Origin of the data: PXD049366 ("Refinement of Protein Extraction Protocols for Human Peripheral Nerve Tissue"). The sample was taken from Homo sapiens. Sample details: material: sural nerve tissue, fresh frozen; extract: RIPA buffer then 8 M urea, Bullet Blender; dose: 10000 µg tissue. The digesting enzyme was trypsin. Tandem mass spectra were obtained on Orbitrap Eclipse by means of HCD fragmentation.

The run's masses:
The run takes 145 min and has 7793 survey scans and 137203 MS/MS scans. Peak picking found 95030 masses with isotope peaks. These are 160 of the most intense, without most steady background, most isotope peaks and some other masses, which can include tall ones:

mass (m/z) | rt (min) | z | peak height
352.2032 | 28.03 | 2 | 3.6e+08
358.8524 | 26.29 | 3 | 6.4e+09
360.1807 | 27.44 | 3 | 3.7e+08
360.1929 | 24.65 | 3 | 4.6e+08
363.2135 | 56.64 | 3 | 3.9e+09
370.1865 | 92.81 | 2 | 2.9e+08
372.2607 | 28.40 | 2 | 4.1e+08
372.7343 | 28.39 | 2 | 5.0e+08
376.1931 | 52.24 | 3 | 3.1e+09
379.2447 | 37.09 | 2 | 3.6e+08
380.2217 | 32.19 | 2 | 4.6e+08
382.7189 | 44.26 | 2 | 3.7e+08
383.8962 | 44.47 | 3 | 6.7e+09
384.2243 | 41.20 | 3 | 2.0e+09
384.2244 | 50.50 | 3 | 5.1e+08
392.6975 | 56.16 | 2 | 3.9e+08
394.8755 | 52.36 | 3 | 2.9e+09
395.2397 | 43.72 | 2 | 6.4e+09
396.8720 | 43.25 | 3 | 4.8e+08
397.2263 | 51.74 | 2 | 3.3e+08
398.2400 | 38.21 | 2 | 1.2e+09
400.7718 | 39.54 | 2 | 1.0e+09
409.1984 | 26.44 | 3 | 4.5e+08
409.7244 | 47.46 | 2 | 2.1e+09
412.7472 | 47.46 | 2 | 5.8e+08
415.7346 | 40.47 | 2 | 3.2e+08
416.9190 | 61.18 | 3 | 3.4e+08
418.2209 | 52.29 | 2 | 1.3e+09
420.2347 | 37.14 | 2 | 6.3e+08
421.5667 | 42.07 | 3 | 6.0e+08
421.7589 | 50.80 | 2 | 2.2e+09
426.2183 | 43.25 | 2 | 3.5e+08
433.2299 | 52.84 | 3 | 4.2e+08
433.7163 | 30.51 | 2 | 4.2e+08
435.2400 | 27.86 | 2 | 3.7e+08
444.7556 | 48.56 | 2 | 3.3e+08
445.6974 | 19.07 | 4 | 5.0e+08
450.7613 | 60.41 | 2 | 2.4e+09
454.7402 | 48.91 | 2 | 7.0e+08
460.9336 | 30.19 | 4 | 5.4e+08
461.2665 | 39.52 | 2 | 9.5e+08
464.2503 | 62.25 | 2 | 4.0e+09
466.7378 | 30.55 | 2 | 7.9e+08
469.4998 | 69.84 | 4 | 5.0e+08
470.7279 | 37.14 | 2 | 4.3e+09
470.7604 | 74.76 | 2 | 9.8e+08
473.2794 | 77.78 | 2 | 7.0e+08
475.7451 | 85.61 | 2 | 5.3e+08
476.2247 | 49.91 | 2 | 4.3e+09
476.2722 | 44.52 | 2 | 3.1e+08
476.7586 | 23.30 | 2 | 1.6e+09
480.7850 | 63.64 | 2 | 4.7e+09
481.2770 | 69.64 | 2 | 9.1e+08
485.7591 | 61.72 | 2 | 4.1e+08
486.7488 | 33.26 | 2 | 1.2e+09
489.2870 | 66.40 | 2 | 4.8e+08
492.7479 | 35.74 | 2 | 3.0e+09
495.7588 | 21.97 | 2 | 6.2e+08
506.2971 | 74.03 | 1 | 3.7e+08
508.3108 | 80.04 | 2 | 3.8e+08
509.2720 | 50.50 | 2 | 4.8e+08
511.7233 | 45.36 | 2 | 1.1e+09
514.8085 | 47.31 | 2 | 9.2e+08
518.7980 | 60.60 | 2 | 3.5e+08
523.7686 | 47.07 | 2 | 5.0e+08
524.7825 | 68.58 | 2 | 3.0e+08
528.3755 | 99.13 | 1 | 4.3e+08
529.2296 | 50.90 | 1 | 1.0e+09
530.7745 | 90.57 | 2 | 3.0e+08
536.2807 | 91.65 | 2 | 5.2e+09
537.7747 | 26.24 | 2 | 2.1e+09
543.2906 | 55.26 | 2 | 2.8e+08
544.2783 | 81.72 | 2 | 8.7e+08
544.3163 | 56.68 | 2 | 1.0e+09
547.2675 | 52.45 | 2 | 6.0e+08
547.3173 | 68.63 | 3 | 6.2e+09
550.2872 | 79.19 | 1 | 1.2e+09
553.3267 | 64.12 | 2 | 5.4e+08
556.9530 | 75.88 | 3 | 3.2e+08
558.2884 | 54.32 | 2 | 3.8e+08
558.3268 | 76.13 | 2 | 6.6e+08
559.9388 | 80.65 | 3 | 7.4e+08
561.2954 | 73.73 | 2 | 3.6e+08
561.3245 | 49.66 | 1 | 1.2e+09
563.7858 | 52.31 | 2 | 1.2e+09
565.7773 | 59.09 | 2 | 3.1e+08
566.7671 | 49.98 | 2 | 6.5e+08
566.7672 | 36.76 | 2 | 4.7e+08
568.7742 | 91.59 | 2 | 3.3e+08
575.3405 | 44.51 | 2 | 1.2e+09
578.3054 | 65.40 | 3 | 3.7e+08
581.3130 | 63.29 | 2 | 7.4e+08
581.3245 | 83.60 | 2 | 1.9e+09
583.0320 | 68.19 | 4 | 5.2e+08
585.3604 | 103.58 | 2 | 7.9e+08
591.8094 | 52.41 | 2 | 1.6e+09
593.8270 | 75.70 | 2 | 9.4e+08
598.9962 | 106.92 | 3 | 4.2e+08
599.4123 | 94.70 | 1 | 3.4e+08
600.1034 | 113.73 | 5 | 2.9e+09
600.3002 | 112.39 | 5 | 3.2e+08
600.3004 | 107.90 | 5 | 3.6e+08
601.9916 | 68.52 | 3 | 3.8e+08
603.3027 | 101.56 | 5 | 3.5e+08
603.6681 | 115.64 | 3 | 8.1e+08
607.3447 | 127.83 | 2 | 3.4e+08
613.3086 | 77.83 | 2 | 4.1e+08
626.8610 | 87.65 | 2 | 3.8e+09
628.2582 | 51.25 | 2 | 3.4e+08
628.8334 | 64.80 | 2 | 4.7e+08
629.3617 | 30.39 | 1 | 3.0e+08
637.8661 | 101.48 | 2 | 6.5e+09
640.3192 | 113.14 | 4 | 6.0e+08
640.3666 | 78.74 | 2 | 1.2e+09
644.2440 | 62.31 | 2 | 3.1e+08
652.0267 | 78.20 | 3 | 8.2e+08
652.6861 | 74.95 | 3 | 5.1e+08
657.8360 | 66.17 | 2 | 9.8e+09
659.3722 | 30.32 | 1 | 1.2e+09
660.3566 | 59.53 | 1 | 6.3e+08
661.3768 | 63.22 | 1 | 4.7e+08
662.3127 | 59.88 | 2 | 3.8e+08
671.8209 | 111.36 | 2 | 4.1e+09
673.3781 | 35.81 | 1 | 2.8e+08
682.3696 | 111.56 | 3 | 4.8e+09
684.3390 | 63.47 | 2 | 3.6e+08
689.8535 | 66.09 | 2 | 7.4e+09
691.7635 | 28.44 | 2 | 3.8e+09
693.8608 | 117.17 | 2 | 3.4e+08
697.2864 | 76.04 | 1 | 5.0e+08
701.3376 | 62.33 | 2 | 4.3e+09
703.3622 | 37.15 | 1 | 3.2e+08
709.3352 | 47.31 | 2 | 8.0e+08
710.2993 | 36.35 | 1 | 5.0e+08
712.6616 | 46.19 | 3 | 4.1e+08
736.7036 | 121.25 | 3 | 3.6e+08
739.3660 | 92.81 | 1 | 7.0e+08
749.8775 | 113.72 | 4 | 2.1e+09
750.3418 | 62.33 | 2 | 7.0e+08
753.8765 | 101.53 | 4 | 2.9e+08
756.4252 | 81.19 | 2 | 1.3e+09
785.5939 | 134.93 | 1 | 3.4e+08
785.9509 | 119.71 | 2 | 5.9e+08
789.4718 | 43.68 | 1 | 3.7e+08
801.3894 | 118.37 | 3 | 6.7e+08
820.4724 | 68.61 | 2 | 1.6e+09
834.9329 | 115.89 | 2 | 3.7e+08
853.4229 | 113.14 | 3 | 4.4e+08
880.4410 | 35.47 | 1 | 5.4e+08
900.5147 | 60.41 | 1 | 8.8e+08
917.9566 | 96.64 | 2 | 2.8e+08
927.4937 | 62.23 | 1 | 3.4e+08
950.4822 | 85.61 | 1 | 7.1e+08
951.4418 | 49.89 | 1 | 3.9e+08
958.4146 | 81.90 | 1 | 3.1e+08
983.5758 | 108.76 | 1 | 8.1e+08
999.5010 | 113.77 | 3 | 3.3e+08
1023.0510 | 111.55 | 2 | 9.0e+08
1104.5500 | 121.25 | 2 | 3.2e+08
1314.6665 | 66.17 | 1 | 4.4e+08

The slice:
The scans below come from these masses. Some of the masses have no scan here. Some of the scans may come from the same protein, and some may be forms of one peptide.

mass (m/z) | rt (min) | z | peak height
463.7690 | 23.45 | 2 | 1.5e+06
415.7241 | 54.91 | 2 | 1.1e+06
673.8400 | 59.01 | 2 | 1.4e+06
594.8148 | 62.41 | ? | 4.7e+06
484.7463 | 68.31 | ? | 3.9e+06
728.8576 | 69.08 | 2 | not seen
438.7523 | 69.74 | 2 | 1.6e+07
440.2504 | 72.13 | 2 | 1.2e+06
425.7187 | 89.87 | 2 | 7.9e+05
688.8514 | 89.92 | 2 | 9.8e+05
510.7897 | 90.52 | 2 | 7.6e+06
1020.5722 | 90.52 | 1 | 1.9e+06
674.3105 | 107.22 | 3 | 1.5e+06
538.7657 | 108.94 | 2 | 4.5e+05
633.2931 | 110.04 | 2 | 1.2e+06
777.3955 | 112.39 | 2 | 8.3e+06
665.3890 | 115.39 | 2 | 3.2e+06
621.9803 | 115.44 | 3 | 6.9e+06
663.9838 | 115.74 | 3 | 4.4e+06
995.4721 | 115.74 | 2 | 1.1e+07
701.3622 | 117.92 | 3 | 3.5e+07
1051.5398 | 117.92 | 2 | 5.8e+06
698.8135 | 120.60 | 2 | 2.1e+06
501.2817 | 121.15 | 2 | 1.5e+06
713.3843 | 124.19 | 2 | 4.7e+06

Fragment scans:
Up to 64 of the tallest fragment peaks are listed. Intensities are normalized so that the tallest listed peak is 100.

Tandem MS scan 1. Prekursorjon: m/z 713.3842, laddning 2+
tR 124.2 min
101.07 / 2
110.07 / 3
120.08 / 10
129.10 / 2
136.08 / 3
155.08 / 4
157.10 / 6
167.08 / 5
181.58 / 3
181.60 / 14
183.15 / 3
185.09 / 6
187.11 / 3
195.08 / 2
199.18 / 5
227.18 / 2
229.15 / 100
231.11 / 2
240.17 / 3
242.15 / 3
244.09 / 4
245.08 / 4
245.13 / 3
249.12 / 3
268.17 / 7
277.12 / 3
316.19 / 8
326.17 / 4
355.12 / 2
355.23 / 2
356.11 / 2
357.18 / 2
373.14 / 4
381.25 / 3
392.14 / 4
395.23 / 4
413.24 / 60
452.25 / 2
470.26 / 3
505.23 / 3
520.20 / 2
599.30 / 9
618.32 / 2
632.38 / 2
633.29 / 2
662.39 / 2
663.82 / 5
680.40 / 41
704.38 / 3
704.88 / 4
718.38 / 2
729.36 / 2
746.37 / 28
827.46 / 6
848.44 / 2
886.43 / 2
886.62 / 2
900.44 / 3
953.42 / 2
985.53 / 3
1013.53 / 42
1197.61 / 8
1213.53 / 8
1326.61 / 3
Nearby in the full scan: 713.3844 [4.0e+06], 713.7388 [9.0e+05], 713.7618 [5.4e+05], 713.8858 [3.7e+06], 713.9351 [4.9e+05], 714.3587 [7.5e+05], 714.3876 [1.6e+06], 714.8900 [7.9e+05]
Fragment ions: 229.15 is y2, 316.19 is y3, 413.24 is y4, 680.40 is y7, 827.46 is y8, 227.18 is b2, 355.23 is b3, 470.26 is b4, 599.30 is b5, 746.37 is b6, 900.44 is b8, 1013.53 is b9, 1197.61 is b11, 395.23 is y4-H2O, 662.39 is y7-H2O, 452.25 is b4-H2O, 199.18 is a2, 718.38 is a6, 985.53 is a9, 704.38 is p-H2O++, 155.08 is internal PG, 157.10 is internal PS-CO, 167.08 is internal PS-H2O, 185.09 is internal PS, 242.15 is internal LQ, 244.09 is internal QD, 245.08 is internal DE, 245.13 is internal FP, 249.12 is internal EF-CO, 268.17 is internal PGI, 277.12 is internal EF, 355.12 is internal QDE-H2O, 357.18 is internal LQD, 373.14 is internal QDE, 392.14 is internal DEF, 520.20 is internal QDEF, 101.07 is imm Q, 120.08 is imm F, 704.88 is p-H2O++ M+1
Potential peptides:
1. LLQDEFPGIPSPL (very strong, 99%)

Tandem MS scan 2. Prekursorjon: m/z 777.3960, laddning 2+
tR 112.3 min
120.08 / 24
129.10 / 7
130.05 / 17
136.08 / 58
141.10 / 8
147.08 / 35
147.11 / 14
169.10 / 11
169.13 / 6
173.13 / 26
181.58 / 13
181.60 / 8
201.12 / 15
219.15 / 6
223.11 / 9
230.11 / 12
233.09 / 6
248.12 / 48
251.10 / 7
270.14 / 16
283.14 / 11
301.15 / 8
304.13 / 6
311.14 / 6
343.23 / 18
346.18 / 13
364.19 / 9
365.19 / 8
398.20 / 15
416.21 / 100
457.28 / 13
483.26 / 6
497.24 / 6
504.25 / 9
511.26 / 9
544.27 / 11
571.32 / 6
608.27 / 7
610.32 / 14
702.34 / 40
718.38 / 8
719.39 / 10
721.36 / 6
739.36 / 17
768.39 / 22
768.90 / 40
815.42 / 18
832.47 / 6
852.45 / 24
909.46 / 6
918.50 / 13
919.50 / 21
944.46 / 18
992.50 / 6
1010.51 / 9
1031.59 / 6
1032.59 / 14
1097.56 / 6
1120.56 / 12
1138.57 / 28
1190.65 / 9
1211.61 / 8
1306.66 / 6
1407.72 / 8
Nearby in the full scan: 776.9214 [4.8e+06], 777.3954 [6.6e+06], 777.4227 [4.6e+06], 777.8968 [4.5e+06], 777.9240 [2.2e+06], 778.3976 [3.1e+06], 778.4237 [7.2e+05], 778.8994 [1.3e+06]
Fragment ions: 147.08 is y1, 248.12 is y2, 416.21 is y4, 544.27 is y5, 702.34 is y7, 815.42 is y8, 944.46 is y9, 201.12 is b2, 364.19 is b3, 511.26 is b4, 610.32 is b5, 739.36 is b6, 852.45 is b7, 909.46 is b8, 1010.51 is b9, 1138.57 is b10, 1306.66 is b12, 1407.72 is b13, 130.05 is y1-NH3, 230.11 is y2-H2O, 301.15 is y3-H2O, 398.20 is y4-H2O, 346.18 is b3-H2O, 721.36 is b6-H2O, 992.50 is b9-H2O, 1120.56 is b10-H2O, 173.13 is a2, 483.26 is a4, 768.39 is p-H2O++, 141.10 is internal PA-CO, 169.10 is internal PA, 223.11 is internal SY-CO, 233.09 is internal SY-H2O, 251.10 is internal SY, 270.14 is internal PAT, 283.14 is internal YF-CO, 311.14 is internal YF, 497.24 is internal SYFV, 120.08 is imm F, 136.08 is imm Y
Potential peptides:
1. LSYFVELGTQPATQ (very strong, 99%)

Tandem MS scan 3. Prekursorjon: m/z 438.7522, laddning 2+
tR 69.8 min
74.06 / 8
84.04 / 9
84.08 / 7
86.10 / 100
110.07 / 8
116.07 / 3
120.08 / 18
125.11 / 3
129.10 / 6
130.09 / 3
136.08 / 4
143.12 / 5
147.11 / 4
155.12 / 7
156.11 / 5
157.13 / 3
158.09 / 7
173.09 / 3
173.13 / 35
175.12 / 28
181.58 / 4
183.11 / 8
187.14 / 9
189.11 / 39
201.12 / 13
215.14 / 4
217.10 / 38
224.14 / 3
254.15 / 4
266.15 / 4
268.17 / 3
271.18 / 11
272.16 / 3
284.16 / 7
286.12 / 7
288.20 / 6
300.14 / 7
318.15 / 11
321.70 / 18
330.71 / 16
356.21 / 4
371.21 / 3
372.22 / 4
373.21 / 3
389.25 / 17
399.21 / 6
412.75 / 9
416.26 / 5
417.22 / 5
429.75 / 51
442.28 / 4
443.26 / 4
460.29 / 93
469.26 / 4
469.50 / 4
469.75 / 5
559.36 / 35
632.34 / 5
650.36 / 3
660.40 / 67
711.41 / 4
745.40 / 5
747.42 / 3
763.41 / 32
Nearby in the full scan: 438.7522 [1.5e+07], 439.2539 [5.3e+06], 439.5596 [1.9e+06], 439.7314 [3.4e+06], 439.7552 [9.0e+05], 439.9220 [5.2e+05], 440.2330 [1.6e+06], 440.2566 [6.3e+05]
Fragment ions: 175.12 is y1, 288.20 is y2, 389.25 is y3, 460.29 is y4, 559.36 is y5, 318.15 is b3, 417.22 is b4, 158.09 is y1-NH3, 271.18 is y2-NH3, 372.22 is y3-NH3, 442.28 is y4-H2O, 443.26 is y4-NH3, 254.15 is b3-CH4SO, 300.14 is b3-H2O, 399.21 is b4-H2O, 429.75 is p-H2O++, 173.09 is internal AT, 187.14 is internal TL-CO, 215.14 is internal TL, 272.16 is internal VAT, 74.06 is imm T, 86.10 is imm L/I
Potential peptides:
1. M(+15.99)AVVATLR (very strong, 99%)

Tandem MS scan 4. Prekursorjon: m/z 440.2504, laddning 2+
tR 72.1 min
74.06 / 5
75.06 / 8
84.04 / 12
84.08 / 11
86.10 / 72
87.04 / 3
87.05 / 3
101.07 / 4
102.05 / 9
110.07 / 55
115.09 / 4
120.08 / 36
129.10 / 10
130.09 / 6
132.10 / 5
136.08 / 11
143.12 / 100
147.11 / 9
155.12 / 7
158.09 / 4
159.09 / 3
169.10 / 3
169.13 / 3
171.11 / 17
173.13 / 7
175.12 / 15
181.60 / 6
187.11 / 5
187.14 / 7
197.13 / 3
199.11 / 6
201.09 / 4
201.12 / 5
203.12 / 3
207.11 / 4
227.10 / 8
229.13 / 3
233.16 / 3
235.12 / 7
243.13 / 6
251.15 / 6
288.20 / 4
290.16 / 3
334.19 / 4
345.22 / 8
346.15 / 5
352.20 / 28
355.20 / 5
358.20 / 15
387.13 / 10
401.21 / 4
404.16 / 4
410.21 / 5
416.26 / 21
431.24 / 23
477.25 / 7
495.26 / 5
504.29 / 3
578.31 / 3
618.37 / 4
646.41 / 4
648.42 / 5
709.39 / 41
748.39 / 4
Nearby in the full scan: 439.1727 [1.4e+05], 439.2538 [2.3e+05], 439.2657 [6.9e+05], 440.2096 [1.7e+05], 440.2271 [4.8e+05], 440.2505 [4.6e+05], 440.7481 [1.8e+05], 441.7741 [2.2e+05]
Fragment ions: 132.10 is y1, 358.20 is y3, 495.26 is y4, 709.39 is y6, 355.20 is y6++, 171.11 is b2, 748.39 is b7, 243.13 is y2-H2O, 477.25 is y4-H2O, 504.29 is b5-H2O, 143.12 is a2, 431.24 is p-H2O++, 199.11 is internal PE-CO, 227.10 is internal PE, 235.12 is internal HP, 251.15 is internal LH, 334.19 is internal TLH-H2O, 352.20 is internal TLH, 74.06 is imm T, 84.04 is imm E-H2O, 86.10 is imm L/I, 102.05 is imm E, 110.07 is imm H
Potential peptides:
1. GITLHPEL (strong, 85%)

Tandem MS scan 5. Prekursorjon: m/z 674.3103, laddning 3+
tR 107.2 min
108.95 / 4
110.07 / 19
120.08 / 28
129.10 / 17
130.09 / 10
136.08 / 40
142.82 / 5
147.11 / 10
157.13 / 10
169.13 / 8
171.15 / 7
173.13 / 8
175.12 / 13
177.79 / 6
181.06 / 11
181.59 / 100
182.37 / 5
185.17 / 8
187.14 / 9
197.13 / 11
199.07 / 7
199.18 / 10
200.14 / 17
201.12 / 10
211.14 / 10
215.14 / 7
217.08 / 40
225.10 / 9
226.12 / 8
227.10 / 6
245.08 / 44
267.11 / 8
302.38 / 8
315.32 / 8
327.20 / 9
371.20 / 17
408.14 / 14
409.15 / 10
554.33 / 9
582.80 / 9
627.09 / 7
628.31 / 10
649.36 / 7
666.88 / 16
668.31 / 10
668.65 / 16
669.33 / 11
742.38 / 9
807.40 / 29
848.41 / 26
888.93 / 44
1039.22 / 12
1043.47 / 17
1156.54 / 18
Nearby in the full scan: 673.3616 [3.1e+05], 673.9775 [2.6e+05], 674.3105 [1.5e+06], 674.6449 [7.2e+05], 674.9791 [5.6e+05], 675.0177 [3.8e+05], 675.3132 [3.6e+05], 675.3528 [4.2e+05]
Fragment ions: 147.11 is y1, 371.20 is y3, 742.38 is y6, 1043.47 is y9, 1156.54 is y10, 628.31 is y11++, 807.40 is y14++, 888.93 is y15++, 245.08 is b2, 408.14 is b3, 129.10 is y1-H2O, 130.09 is y1-NH3, 217.08 is a2, 668.31 is p-H2O+++, 225.10 is internal HS, 327.20 is internal NLV, 409.15 is internal YMN, 110.07 is imm H, 136.08 is imm Y
Potential peptides:
1. DEYMNLVLDDAEEIHSK (very strong, 99%)

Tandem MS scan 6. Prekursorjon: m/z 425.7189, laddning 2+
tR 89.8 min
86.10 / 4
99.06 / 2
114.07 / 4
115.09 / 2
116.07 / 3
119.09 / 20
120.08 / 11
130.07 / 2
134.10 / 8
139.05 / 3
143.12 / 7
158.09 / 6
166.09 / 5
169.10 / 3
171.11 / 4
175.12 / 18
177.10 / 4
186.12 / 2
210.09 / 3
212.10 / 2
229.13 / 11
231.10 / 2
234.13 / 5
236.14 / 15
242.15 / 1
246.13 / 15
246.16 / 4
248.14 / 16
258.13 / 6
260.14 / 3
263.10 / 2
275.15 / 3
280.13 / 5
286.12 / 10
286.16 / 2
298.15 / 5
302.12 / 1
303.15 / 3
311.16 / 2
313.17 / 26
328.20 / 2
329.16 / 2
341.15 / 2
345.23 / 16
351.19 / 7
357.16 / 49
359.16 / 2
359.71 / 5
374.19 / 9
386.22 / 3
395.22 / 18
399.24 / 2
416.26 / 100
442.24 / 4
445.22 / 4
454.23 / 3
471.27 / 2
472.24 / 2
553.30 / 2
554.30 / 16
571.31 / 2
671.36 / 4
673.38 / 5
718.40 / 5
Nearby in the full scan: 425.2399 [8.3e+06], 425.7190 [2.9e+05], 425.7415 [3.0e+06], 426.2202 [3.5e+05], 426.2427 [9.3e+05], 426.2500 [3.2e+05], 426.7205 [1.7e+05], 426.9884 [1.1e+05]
Fragment ions: 166.09 is y1, 280.13 is y2, 359.16 is b4, 472.24 is b5, 571.31 is b6, 263.10 is y2-NH3, 212.10 is b3-H2O, 341.15 is b4-H2O, 454.23 is b5-H2O, 553.30 is b6-H2O, 86.10 is imm L/I, 120.08 is imm F
Potential peptides:
1. AGTELVNF (moderate, 70%)

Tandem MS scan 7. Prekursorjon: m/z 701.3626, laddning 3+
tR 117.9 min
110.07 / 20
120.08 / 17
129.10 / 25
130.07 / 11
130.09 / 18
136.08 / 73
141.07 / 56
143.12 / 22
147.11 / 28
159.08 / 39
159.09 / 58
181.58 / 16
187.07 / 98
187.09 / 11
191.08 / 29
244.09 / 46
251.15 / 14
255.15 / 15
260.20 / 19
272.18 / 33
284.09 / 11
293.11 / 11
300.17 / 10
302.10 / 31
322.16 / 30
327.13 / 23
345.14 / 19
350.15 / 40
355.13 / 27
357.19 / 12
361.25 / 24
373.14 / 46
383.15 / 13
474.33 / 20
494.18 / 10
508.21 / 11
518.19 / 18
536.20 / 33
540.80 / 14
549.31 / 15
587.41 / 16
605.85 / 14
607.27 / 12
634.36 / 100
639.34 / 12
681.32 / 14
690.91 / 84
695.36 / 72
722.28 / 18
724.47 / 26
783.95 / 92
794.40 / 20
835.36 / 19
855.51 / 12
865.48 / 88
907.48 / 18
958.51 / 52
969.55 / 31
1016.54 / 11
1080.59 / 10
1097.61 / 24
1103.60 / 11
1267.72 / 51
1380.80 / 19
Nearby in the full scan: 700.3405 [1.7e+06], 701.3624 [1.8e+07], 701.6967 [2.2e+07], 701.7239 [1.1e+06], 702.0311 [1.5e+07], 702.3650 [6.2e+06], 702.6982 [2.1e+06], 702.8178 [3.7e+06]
Fragment ions: 147.11 is y1, 260.20 is y2, 361.25 is y3, 474.33 is y4, 587.41 is y5, 724.47 is y6, 855.51 is y7, 969.55 is y8, 1097.61 is y9, 549.31 is y9++, 605.85 is y10++, 1267.72 is y11, 634.36 is y11++, 1380.80 is y12, 690.91 is y12++, 783.95 is y13++, 865.48 is y14++, 958.51 is y16++, 639.34 is y16+++, 187.07 is b2, 244.09 is b3, 373.14 is b4, 536.20 is b5, 722.28 is b6, 835.36 is b7, 129.10 is y1-H2O, 130.09 is y1-NH3, 1080.59 is y9-NH3, 540.80 is y9-NH3++, 355.13 is b4-H2O, 518.19 is b5-H2O, 159.08 is a2, 345.14 is a4, 695.36 is p-H2O+++, 251.15 is internal HL, 272.18 is internal WL-CO, 284.09 is internal DGE-H2O, 293.11 is internal EY, 300.17 is internal WL, 302.10 is internal DGE, 357.19 is internal WLG, 383.15 is internal NMH, 110.07 is imm H, 136.08 is imm Y, 159.09 is imm W
Potential peptides:
1. ADGEYWLGLQNMHLLTLK (very strong, 99%)

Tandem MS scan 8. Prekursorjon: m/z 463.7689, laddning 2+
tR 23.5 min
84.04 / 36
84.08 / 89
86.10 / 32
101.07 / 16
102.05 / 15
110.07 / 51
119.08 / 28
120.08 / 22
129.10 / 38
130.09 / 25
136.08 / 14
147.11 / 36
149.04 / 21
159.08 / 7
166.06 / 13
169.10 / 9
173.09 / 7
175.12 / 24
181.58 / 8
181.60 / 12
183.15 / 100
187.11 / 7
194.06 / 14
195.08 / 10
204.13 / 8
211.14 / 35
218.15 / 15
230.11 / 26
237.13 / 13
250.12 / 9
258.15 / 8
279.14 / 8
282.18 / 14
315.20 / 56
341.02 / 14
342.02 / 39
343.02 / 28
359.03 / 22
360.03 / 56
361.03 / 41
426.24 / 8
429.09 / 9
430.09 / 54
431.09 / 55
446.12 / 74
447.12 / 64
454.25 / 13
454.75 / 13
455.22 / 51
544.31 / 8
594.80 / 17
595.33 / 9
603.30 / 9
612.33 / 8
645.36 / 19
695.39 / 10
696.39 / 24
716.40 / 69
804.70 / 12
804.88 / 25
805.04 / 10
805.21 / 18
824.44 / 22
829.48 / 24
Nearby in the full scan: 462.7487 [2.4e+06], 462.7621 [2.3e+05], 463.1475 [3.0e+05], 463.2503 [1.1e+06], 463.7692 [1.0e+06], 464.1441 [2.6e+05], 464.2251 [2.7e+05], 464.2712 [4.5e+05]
Fragment ions: 147.11 is y1, 218.15 is y2, 315.20 is y3, 544.31 is y5, 645.36 is y6, 716.40 is y7, 829.48 is y8, 211.14 is b2, 282.18 is b3, 612.33 is b6, 129.10 is y1-H2O, 130.09 is y1-NH3, 426.24 is y4-NH3, 183.15 is a2, 84.04 is imm Q-NH3, 84.08 is imm K-NH3, 86.10 is imm L/I, 101.07 is imm Q
Potential peptides:
1. PLATTQPAK (very strong, 99%)

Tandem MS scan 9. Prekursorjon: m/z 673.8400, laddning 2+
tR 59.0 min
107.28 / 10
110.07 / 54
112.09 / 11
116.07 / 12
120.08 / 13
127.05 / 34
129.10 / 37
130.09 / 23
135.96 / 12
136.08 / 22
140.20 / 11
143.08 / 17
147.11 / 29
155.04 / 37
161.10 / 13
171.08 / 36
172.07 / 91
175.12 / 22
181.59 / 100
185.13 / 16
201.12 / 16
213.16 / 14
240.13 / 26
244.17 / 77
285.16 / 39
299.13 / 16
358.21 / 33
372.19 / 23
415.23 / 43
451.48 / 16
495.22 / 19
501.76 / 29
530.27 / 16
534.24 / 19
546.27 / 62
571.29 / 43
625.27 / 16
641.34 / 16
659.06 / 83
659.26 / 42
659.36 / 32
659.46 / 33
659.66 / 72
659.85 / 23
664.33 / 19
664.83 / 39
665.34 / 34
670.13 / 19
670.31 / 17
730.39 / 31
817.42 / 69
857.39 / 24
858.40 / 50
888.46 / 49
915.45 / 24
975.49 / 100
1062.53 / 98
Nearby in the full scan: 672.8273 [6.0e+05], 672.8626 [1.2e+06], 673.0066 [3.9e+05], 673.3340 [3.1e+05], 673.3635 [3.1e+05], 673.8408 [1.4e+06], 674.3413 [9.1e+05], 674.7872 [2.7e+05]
Fragment ions: 147.11 is y1, 244.17 is y2, 358.21 is y3, 415.23 is y4, 546.27 is y5, 659.36 is y6, 730.39 is y7, 817.42 is y8, 888.46 is y9, 975.49 is y10, 1062.53 is y11, 172.07 is b2, 285.16 is b3, 372.19 is b4, 129.10 is y1-H2O, 130.09 is y1-NH3, 155.04 is b2-NH3, 670.31 is b8-H2O, 664.83 is p-H2O++, 185.13 is internal AI, 201.12 is internal LS
Potential peptides:
1. GNLSSASAIMGNPK (very strong, 99%)

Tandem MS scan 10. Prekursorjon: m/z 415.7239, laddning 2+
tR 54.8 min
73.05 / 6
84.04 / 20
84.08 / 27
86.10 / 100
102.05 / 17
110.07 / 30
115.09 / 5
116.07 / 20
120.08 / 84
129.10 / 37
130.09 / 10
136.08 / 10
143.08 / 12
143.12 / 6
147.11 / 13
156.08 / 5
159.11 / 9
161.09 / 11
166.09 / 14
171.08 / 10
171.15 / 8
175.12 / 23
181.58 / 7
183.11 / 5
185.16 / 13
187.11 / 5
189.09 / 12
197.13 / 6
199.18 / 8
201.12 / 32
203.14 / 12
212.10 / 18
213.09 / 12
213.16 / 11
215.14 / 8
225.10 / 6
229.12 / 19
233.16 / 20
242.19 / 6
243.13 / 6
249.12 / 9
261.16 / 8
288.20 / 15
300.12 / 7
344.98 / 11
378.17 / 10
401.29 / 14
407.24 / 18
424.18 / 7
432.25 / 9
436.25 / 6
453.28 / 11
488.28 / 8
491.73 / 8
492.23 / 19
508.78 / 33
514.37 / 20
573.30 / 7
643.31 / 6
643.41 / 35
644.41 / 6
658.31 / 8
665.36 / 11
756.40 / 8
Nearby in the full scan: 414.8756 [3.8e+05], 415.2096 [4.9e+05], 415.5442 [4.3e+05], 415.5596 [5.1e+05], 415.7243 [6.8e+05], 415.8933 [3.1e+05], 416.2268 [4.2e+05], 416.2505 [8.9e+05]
Fragment ions: no ion series assigned
Potential peptides: unassigned

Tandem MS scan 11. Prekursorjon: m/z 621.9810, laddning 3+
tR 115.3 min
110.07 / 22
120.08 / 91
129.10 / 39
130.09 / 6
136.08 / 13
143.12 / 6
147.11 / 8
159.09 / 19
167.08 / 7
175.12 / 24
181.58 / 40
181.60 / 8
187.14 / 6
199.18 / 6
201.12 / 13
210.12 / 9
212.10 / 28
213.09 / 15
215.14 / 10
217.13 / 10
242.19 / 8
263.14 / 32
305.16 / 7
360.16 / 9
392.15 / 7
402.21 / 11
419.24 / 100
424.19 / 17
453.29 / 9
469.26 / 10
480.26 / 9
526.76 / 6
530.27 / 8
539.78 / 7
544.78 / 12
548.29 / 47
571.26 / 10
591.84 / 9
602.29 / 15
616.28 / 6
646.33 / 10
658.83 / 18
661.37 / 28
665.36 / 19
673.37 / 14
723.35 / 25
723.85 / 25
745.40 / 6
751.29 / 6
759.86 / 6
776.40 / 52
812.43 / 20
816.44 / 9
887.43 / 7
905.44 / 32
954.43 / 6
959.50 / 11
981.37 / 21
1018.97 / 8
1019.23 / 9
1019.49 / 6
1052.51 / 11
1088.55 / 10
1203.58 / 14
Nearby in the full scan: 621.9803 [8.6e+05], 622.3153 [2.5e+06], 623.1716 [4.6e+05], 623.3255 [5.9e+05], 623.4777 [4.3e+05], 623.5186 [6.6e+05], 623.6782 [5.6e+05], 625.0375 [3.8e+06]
Fragment ions: 175.12 is y1, 419.24 is y3, 210.12 is y3++, 548.29 is y4, 661.37 is y5, 776.40 is y6, 905.44 is y7, 1052.51 is y8, 526.76 is y8++, 242.19 is b2, 453.29 is b4, 665.36 is b6, 812.43 is b7, 959.50 is b8, 480.26 is b8++, 1088.55 is b9, 544.78 is b9++, 1203.58 is b10, 602.29 is b10++, 658.83 is b11++, 723.35 is b12++, 305.16 is y2-NH3, 402.21 is y3-NH3, 530.27 is y4-H2O, 887.43 is y7-H2O, 212.10 is internal PN, 213.09 is internal PD, 360.16 is internal PDF, 392.15 is internal FED, 424.19 is internal FFE, 571.26 is internal PNPDF, 751.29 is internal PDFFED, 120.08 is imm F, 723.85 is b12++ M+1
Potential peptides:
1. KIPNPDFFEDLEPFR (very strong, 99%)

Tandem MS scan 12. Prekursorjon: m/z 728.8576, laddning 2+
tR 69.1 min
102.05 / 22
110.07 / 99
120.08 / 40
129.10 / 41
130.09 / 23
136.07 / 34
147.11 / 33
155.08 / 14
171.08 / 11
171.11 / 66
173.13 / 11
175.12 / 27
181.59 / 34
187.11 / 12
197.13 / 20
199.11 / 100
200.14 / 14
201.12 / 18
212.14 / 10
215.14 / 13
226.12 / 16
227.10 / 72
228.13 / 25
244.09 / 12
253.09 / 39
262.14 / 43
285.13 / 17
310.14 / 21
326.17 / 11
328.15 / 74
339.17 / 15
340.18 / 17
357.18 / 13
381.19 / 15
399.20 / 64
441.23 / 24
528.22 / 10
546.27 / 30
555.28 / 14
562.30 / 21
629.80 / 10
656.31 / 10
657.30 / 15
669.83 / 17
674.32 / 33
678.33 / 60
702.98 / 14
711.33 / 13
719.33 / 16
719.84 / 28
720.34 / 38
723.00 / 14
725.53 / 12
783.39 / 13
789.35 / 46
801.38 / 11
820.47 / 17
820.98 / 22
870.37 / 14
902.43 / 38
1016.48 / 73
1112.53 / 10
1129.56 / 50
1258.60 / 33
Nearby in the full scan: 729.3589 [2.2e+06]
Fragment ions: 147.11 is y1, 262.14 is y2, 399.20 is y3, 546.27 is y4, 674.32 is y5, 789.35 is y6, 902.43 is y7, 1016.48 is y8, 1129.56 is y9, 1258.60 is y10, 629.80 is y10++, 678.33 is y11++, 199.11 is b2, 328.15 is b3, 441.23 is b4, 555.28 is b5, 783.39 is b7, 129.10 is y1-H2O, 130.09 is y1-NH3, 381.19 is y3-H2O, 656.31 is y5-H2O, 657.30 is y5-NH3, 1112.53 is y9-NH3, 310.14 is b3-H2O, 171.11 is a2, 719.84 is p-H2O++, 720.34 is p-NH3++, 200.14 is internal LN-CO, 227.10 is internal PE, 228.13 is internal LN, 244.09 is internal DQ, 253.09 is internal HD, 285.13 is internal FH, 339.17 is internal ELN-H2O, 340.18 is internal PEL, 357.18 is internal ELN, 528.22 is internal DQFH, 102.05 is imm E, 110.07 is imm H, 120.08 is imm F
Potential peptides:
1. TPELNLDQFHDK (very strong, 99%)

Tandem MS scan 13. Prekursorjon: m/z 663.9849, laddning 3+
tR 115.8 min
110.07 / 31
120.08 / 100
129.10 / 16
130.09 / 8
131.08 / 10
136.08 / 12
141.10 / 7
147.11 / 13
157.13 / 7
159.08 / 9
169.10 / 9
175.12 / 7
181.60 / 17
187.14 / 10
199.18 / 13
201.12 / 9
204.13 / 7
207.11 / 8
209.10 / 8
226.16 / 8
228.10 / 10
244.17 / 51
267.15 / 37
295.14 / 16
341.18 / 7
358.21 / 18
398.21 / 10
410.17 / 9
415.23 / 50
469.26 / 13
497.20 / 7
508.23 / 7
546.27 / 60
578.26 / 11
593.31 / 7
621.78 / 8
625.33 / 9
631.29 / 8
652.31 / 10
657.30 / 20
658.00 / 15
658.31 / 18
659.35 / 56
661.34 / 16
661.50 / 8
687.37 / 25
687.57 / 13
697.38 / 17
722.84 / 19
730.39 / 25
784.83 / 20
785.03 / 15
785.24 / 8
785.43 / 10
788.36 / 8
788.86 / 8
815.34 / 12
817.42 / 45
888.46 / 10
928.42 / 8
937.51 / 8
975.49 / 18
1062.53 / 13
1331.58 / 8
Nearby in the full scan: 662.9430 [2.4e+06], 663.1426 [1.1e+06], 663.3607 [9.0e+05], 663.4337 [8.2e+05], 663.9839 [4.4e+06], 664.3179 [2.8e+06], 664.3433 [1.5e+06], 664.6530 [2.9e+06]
Compared with scan 9, the neutral mass is about 643.27 Da heavier. The peaks in common include scan 9's y4, y5, y6, y7, y8, y9, y10 and y11. Moved by the same mass: scan 9's b2 to 815.34 (b7 here), b3 to 928.42 (b8 here).
Fragment ions: 147.11 is y1, 244.17 is y2, 358.21 is y3, 415.23 is y4, 546.27 is y5, 659.35 is y6, 730.39 is y7, 817.42 is y8, 888.46 is y9, 975.49 is y10, 1062.53 is y11, 295.14 is b2, 410.17 is b3, 497.20 is b4, 815.34 is b7, 928.42 is b8, 1331.58 is b13, 129.10 is y1-H2O, 130.09 is y1-NH3, 226.16 is y2-H2O, 341.18 is y3-NH3, 398.21 is y4-NH3, 267.15 is a2, 658.31 is p-NH3+++, 131.08 is internal SA-CO, 159.08 is internal SA, 201.12 is internal LS, 120.08 is imm F
Potential peptides:
1. FFDSFGNLSSASAIMGNPK (very strong, 99%)

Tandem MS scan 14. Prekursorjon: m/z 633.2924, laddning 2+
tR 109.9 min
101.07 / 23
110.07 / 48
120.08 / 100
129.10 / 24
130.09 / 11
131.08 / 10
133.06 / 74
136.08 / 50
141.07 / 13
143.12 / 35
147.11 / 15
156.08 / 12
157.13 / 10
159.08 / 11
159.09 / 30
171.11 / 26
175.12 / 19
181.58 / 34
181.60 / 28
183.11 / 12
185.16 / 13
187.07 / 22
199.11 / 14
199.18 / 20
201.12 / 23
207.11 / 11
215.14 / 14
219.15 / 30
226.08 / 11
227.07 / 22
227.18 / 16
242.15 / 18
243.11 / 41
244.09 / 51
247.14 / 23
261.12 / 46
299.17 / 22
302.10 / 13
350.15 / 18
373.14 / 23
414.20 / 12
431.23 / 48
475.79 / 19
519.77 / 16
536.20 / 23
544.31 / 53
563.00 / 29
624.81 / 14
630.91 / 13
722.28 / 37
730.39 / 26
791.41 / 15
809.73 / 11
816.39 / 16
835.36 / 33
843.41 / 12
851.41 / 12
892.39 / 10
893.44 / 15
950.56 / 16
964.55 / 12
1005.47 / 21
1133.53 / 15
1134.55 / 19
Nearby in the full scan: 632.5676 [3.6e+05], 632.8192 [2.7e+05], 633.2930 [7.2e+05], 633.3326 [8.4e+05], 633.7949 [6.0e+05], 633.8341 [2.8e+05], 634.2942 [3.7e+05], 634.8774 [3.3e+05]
Compared with scan 7, this peptide measures about 836.50 Da lighter. Recurring here: that scan's b2, b3, b4, b5, b6 and b7. Shifted by that mass: that scan's y8 to 133.06 (y1 here), y9 to 261.12 (y2 here), y11 to 431.23 (y4 here), y12 to 544.31 (y5 here).
Fragment ions: 133.06 is y1, 261.12 is y2, 431.23 is y4, 544.31 is y5, 730.39 is y6, 187.07 is b2, 244.09 is b3, 373.14 is b4, 536.20 is b5, 722.28 is b6, 835.36 is b7, 892.39 is b8, 1005.47 is b9, 1133.53 is b10, 243.11 is y2-H2O, 414.20 is y4-NH3, 226.08 is b3-H2O, 159.08 is a2, 299.17 is internal GLQ, 302.10 is internal DGE, 101.07 is imm Q, 136.08 is imm Y, 159.09 is imm W
Potential peptides:
1. ADGEYWLGLQN (very strong, 99%)

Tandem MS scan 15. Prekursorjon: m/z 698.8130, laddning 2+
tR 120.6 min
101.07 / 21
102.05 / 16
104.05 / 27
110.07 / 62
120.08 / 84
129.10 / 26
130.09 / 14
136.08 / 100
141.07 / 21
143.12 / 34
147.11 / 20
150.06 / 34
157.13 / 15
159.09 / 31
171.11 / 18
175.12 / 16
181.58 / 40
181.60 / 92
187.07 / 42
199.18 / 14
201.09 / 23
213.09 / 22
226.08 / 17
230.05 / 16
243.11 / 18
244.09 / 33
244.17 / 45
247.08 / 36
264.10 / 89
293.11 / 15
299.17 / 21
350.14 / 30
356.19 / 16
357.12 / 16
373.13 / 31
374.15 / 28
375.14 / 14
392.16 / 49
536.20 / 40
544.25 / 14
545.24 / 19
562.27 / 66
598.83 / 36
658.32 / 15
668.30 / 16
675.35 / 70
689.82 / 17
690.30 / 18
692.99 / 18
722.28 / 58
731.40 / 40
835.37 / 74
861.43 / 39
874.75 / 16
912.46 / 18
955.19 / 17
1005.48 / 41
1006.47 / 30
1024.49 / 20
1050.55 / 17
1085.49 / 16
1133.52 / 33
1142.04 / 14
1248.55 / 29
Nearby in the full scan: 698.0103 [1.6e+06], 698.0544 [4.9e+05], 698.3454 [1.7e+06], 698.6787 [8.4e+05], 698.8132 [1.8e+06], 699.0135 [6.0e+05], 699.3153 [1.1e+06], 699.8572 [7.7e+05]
Relative to scan 14, the neutral mass is about 131.04 Da heavier. The peaks in common include that scan's b2, b3, b4, b5, b6, b7, b9 and b10. Moved by the same mass: that scan's y1 to 264.10 (y2 here), y2 to 392.16 (y3 here), y4 to 562.27 (y5 here), y5 to 675.35 (y6 here), y6 to 861.43 (y7 here).
Fragment ions: 150.06 is y1, 264.10 is y2, 392.16 is y3, 562.27 is y5, 675.35 is y6, 861.43 is y7, 1024.49 is y8, 187.07 is b2, 244.09 is b3, 373.13 is b4, 536.20 is b5, 722.28 is b6, 835.37 is b7, 1005.48 is b9, 1133.52 is b10, 247.08 is y2-NH3, 374.15 is y3-H2O, 375.14 is y3-NH3, 545.24 is y5-NH3, 658.32 is y6-NH3, 226.08 is b3-H2O, 690.30 is p-NH3++, 143.12 is internal LG-CO, 171.11 is internal LG, 243.11 is internal QN, 293.11 is internal EY, 299.17 is internal GLQ, 356.19 is internal LQN, 101.07 is imm Q, 102.05 is imm E, 104.05 is imm M, 136.08 is imm Y, 159.09 is imm W
Potential peptides:
1. ADGEYWLGLQNM (very strong, 99%)

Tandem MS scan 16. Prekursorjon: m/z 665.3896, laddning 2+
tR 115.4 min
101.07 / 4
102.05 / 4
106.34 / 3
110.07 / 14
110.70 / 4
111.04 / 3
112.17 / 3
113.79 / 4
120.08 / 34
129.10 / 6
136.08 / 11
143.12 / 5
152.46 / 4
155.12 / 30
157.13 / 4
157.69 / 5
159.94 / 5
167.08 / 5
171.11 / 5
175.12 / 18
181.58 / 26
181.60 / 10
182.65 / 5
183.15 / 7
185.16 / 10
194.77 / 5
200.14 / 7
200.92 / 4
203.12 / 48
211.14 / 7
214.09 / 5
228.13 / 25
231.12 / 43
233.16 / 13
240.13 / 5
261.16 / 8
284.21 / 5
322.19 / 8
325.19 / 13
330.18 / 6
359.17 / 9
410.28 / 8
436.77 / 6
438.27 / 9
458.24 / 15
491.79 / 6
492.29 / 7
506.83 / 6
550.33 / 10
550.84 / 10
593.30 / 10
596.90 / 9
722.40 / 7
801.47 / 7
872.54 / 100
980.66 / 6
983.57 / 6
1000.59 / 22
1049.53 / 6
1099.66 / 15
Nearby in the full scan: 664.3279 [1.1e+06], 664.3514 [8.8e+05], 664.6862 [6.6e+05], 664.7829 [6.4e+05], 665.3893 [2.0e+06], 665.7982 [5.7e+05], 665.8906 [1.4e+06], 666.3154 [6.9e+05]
Fragment ions: 175.12 is y1, 322.19 is y2, 872.54 is y7, 436.77 is y7++, 1000.59 is y8, 1099.66 is y9, 550.33 is y9++, 231.12 is b2, 330.18 is b3, 458.24 is b4, 983.57 is y8-NH3, 492.29 is y8-NH3++, 203.12 is a2, 183.15 is internal PI-CO, 200.14 is internal VQ-CO, 211.14 is internal PI, 228.13 is internal VQ, 233.16 is internal IF-CO, 261.16 is internal IF, 325.19 is internal VQP, 359.17 is internal MVQ, 438.27 is internal VQPI, 101.07 is imm Q, 120.08 is imm F, 550.84 is y9++ M+1
Potential peptides:
1. VMVQPINLIFR (very strong, 98%)

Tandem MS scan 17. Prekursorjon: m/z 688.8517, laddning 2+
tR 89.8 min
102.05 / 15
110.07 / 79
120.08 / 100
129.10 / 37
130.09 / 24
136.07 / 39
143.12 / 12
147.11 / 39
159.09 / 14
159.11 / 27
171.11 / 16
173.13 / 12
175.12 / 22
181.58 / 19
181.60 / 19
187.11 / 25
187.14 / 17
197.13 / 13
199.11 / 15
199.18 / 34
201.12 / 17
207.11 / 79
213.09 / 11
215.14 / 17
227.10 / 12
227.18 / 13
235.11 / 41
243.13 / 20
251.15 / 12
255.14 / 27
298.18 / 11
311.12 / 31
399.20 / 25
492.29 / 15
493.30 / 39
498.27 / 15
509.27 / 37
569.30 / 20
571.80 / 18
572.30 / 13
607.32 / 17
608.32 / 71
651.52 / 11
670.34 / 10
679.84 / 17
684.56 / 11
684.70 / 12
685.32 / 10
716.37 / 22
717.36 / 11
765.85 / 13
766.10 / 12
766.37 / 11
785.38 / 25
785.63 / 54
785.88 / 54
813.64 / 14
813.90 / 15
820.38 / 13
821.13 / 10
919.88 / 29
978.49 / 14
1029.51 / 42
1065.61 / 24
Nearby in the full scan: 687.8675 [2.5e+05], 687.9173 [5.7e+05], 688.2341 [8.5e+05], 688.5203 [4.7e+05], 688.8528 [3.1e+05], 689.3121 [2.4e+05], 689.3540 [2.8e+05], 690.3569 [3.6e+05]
Fragment ions: 255.14 is y2, 399.20 is y4, 498.27 is y5, 569.30 is y6, 716.37 is y7, 1029.51 is y10, 571.80 is y11++, 235.11 is b2, 978.49 is b9, 207.11 is a2, 679.84 is p-H2O++, 110.07 is imm H, 120.08 is imm F
Potential peptides:
1. SFIGQQFAVGSHV (very strong, 99%)

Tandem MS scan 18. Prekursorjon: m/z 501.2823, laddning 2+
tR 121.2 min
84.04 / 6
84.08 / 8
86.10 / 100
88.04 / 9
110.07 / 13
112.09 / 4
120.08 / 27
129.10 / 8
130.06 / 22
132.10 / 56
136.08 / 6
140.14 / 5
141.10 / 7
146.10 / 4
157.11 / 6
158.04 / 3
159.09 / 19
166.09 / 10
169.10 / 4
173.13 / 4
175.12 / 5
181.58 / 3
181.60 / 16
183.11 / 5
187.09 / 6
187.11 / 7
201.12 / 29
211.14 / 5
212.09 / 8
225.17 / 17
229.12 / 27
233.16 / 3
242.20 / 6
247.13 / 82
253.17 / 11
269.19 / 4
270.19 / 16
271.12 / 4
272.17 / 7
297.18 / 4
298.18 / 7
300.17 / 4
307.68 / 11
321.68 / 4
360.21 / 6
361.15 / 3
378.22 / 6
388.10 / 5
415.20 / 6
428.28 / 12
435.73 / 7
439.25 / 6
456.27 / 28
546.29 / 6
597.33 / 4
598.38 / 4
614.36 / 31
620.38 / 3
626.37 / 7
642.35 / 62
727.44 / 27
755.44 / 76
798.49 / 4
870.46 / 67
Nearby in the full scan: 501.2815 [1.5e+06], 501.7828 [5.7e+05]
Fragment ions: 132.10 is y1, 247.13 is y2, 360.21 is y3, 546.29 is y4, 270.19 is b2, 456.27 is b3, 642.35 is b4, 321.68 is b4++, 755.44 is b5, 378.22 is b5++, 870.46 is b6, 435.73 is b6++, 229.12 is y2-H2O, 253.17 is b2-NH3, 439.25 is b3-NH3, 242.20 is a2, 428.28 is a3, 614.36 is a4, 727.44 is a5, 272.17 is internal LW-CO, 300.17 is internal LW, 415.20 is internal WLD, 86.10 is imm L/I, 88.04 is imm D, 112.09 is imm R-NH3, 159.09 is imm W
Potential peptides:
1. RLWWLDL (strong, 95%)

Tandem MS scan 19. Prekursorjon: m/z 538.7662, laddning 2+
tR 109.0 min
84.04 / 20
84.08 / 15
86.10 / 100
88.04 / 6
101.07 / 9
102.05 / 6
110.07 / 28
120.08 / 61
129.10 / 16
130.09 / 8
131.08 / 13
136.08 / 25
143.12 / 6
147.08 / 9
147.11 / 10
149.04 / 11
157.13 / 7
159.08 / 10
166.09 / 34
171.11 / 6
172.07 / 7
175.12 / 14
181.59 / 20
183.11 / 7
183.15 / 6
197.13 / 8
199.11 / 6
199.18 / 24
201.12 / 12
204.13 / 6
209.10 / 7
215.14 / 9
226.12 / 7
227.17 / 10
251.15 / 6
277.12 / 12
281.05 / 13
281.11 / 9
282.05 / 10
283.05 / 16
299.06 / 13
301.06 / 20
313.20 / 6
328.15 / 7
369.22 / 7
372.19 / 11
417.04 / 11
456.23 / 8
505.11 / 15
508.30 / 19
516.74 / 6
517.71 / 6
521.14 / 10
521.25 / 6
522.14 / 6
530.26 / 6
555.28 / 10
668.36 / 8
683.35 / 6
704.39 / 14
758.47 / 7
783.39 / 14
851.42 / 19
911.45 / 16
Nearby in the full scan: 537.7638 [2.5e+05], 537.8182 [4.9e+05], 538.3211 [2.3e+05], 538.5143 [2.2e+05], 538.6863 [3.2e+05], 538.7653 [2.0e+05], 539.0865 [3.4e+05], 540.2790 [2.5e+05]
Compared with scan 12, the neutral mass is about 380.18 Da lighter. Shared peaks include scan 12's b2, b3, b5 and b7. Moved by the same mass: that scan's y4 to 166.09 (y1 here).
Fragment ions: 166.09 is y1, 199.11 is b2, 328.15 is b3, 555.28 is b5, 668.36 is b6, 783.39 is b7, 911.45 is b8, 277.12 is y2-NH3, 171.11 is a2, 84.04 is imm E-H2O, 86.10 is imm L/I, 88.04 is imm D, 101.07 is imm Q, 102.05 is imm E, 120.08 is imm F
Potential peptides:
1. TPELNLDQF (very strong, 99%)

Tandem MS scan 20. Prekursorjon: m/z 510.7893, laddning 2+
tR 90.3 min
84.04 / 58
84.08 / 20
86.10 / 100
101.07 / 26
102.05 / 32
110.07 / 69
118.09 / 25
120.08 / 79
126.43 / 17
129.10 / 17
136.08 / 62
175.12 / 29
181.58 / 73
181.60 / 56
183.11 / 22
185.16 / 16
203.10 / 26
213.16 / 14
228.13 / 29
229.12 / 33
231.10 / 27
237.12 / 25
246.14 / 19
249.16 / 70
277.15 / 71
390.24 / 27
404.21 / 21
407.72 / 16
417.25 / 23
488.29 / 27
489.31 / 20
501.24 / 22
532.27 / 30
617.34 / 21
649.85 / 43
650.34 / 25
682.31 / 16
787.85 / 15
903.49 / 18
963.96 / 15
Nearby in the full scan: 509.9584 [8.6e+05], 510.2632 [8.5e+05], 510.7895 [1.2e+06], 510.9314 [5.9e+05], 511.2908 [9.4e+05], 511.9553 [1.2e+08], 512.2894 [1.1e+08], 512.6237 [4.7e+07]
Fragment ions: 118.09 is y1, 246.14 is y2, 404.21 is y4, 532.27 is y5, 277.15 is b2, 390.24 is b3, 489.31 is b4, 903.49 is b8, 228.13 is y2-H2O, 229.12 is y2-NH3, 249.16 is a2, 84.04 is imm Q-NH3, 86.10 is imm L/I, 101.07 is imm Q, 136.08 is imm Y
Potential peptides:
1. LYLVQGTQV (very strong, 99%)

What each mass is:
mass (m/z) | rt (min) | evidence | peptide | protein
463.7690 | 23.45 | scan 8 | PLATTQPAK | MAP4
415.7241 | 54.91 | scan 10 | unlabelled | -
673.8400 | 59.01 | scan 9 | GNLSSASAIMGNPK | HBG1 (or a close relative)
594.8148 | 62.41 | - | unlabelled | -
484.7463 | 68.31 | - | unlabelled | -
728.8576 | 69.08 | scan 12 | TPELNLDQFHDK | CANX
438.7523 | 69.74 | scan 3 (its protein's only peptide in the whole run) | M(+15.99)AVVATLR | ZNF587B (rests on one peptide)
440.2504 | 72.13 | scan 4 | GITLHPEL | ACSL1
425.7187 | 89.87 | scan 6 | AGTELVNF (uncertain) | APOA2, if the peptide is right
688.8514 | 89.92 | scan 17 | SFIGQQFAVGSHV | PGM5
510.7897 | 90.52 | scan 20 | LYLVQGTQV | HPX
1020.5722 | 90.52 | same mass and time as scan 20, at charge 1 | LYLVQGTQV | HPX
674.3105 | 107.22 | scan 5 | DEYMNLVLDDAEEIHSK | SNRPE
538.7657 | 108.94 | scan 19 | TPELNLDQF | CANX
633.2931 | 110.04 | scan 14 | ADGEYWLGLQN | MFAP4
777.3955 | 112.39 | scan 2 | LSYFVELGTQPATQ | APOA2
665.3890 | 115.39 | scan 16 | VMVQPINLIFR | SNRPE
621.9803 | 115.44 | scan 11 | KIPNPDFFEDLEPFR | CANX
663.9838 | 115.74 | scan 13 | FFDSFGNLSSASAIMGNPK | HBG1 (or a close relative)
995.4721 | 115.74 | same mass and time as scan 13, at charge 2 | FFDSFGNLSSASAIMGNPK | HBG1 (or a close relative)
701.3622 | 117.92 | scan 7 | ADGEYWLGLQNMHLLTLK | MFAP4
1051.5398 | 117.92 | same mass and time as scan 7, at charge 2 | ADGEYWLGLQNMHLLTLK | MFAP4
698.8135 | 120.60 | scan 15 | ADGEYWLGLQNM | MFAP4
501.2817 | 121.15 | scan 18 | RLWWLDL | HPX
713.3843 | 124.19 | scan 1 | LLQDEFPGIPSPL | HPX

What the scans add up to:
- Scans 1, 18 and 20: 3 peptides of Hemopexin (HPX, P02790). These scans cover residues 131-143, 318-326 and 379-385 of its 462 residues.
- Scans 5 and 16: 2 peptides of Small nuclear ribonucleoprotein E (SNRPE, P62304). These scans cover residues 13-23 and 51-67 of its 92 residues.
- Scans 7, 14 and 15: 3 peptides of Microfibril-associated glycoprotein 4 (MFAP4, P55083). These scans cover residues 106-123 of its 255 residues.
- Scans 9 and 13: 2 peptides of Hemoglobin subunit gamma-1 (HBG1, P69891). These scans cover residues 42-60 of its 147 residues. Each could also come from a close relative.
- Scans 11, 12 and 19: 3 peptides of Calnexin (CANX, P27824). These scans cover residues 171-182 and 401-415 of its 592 residues.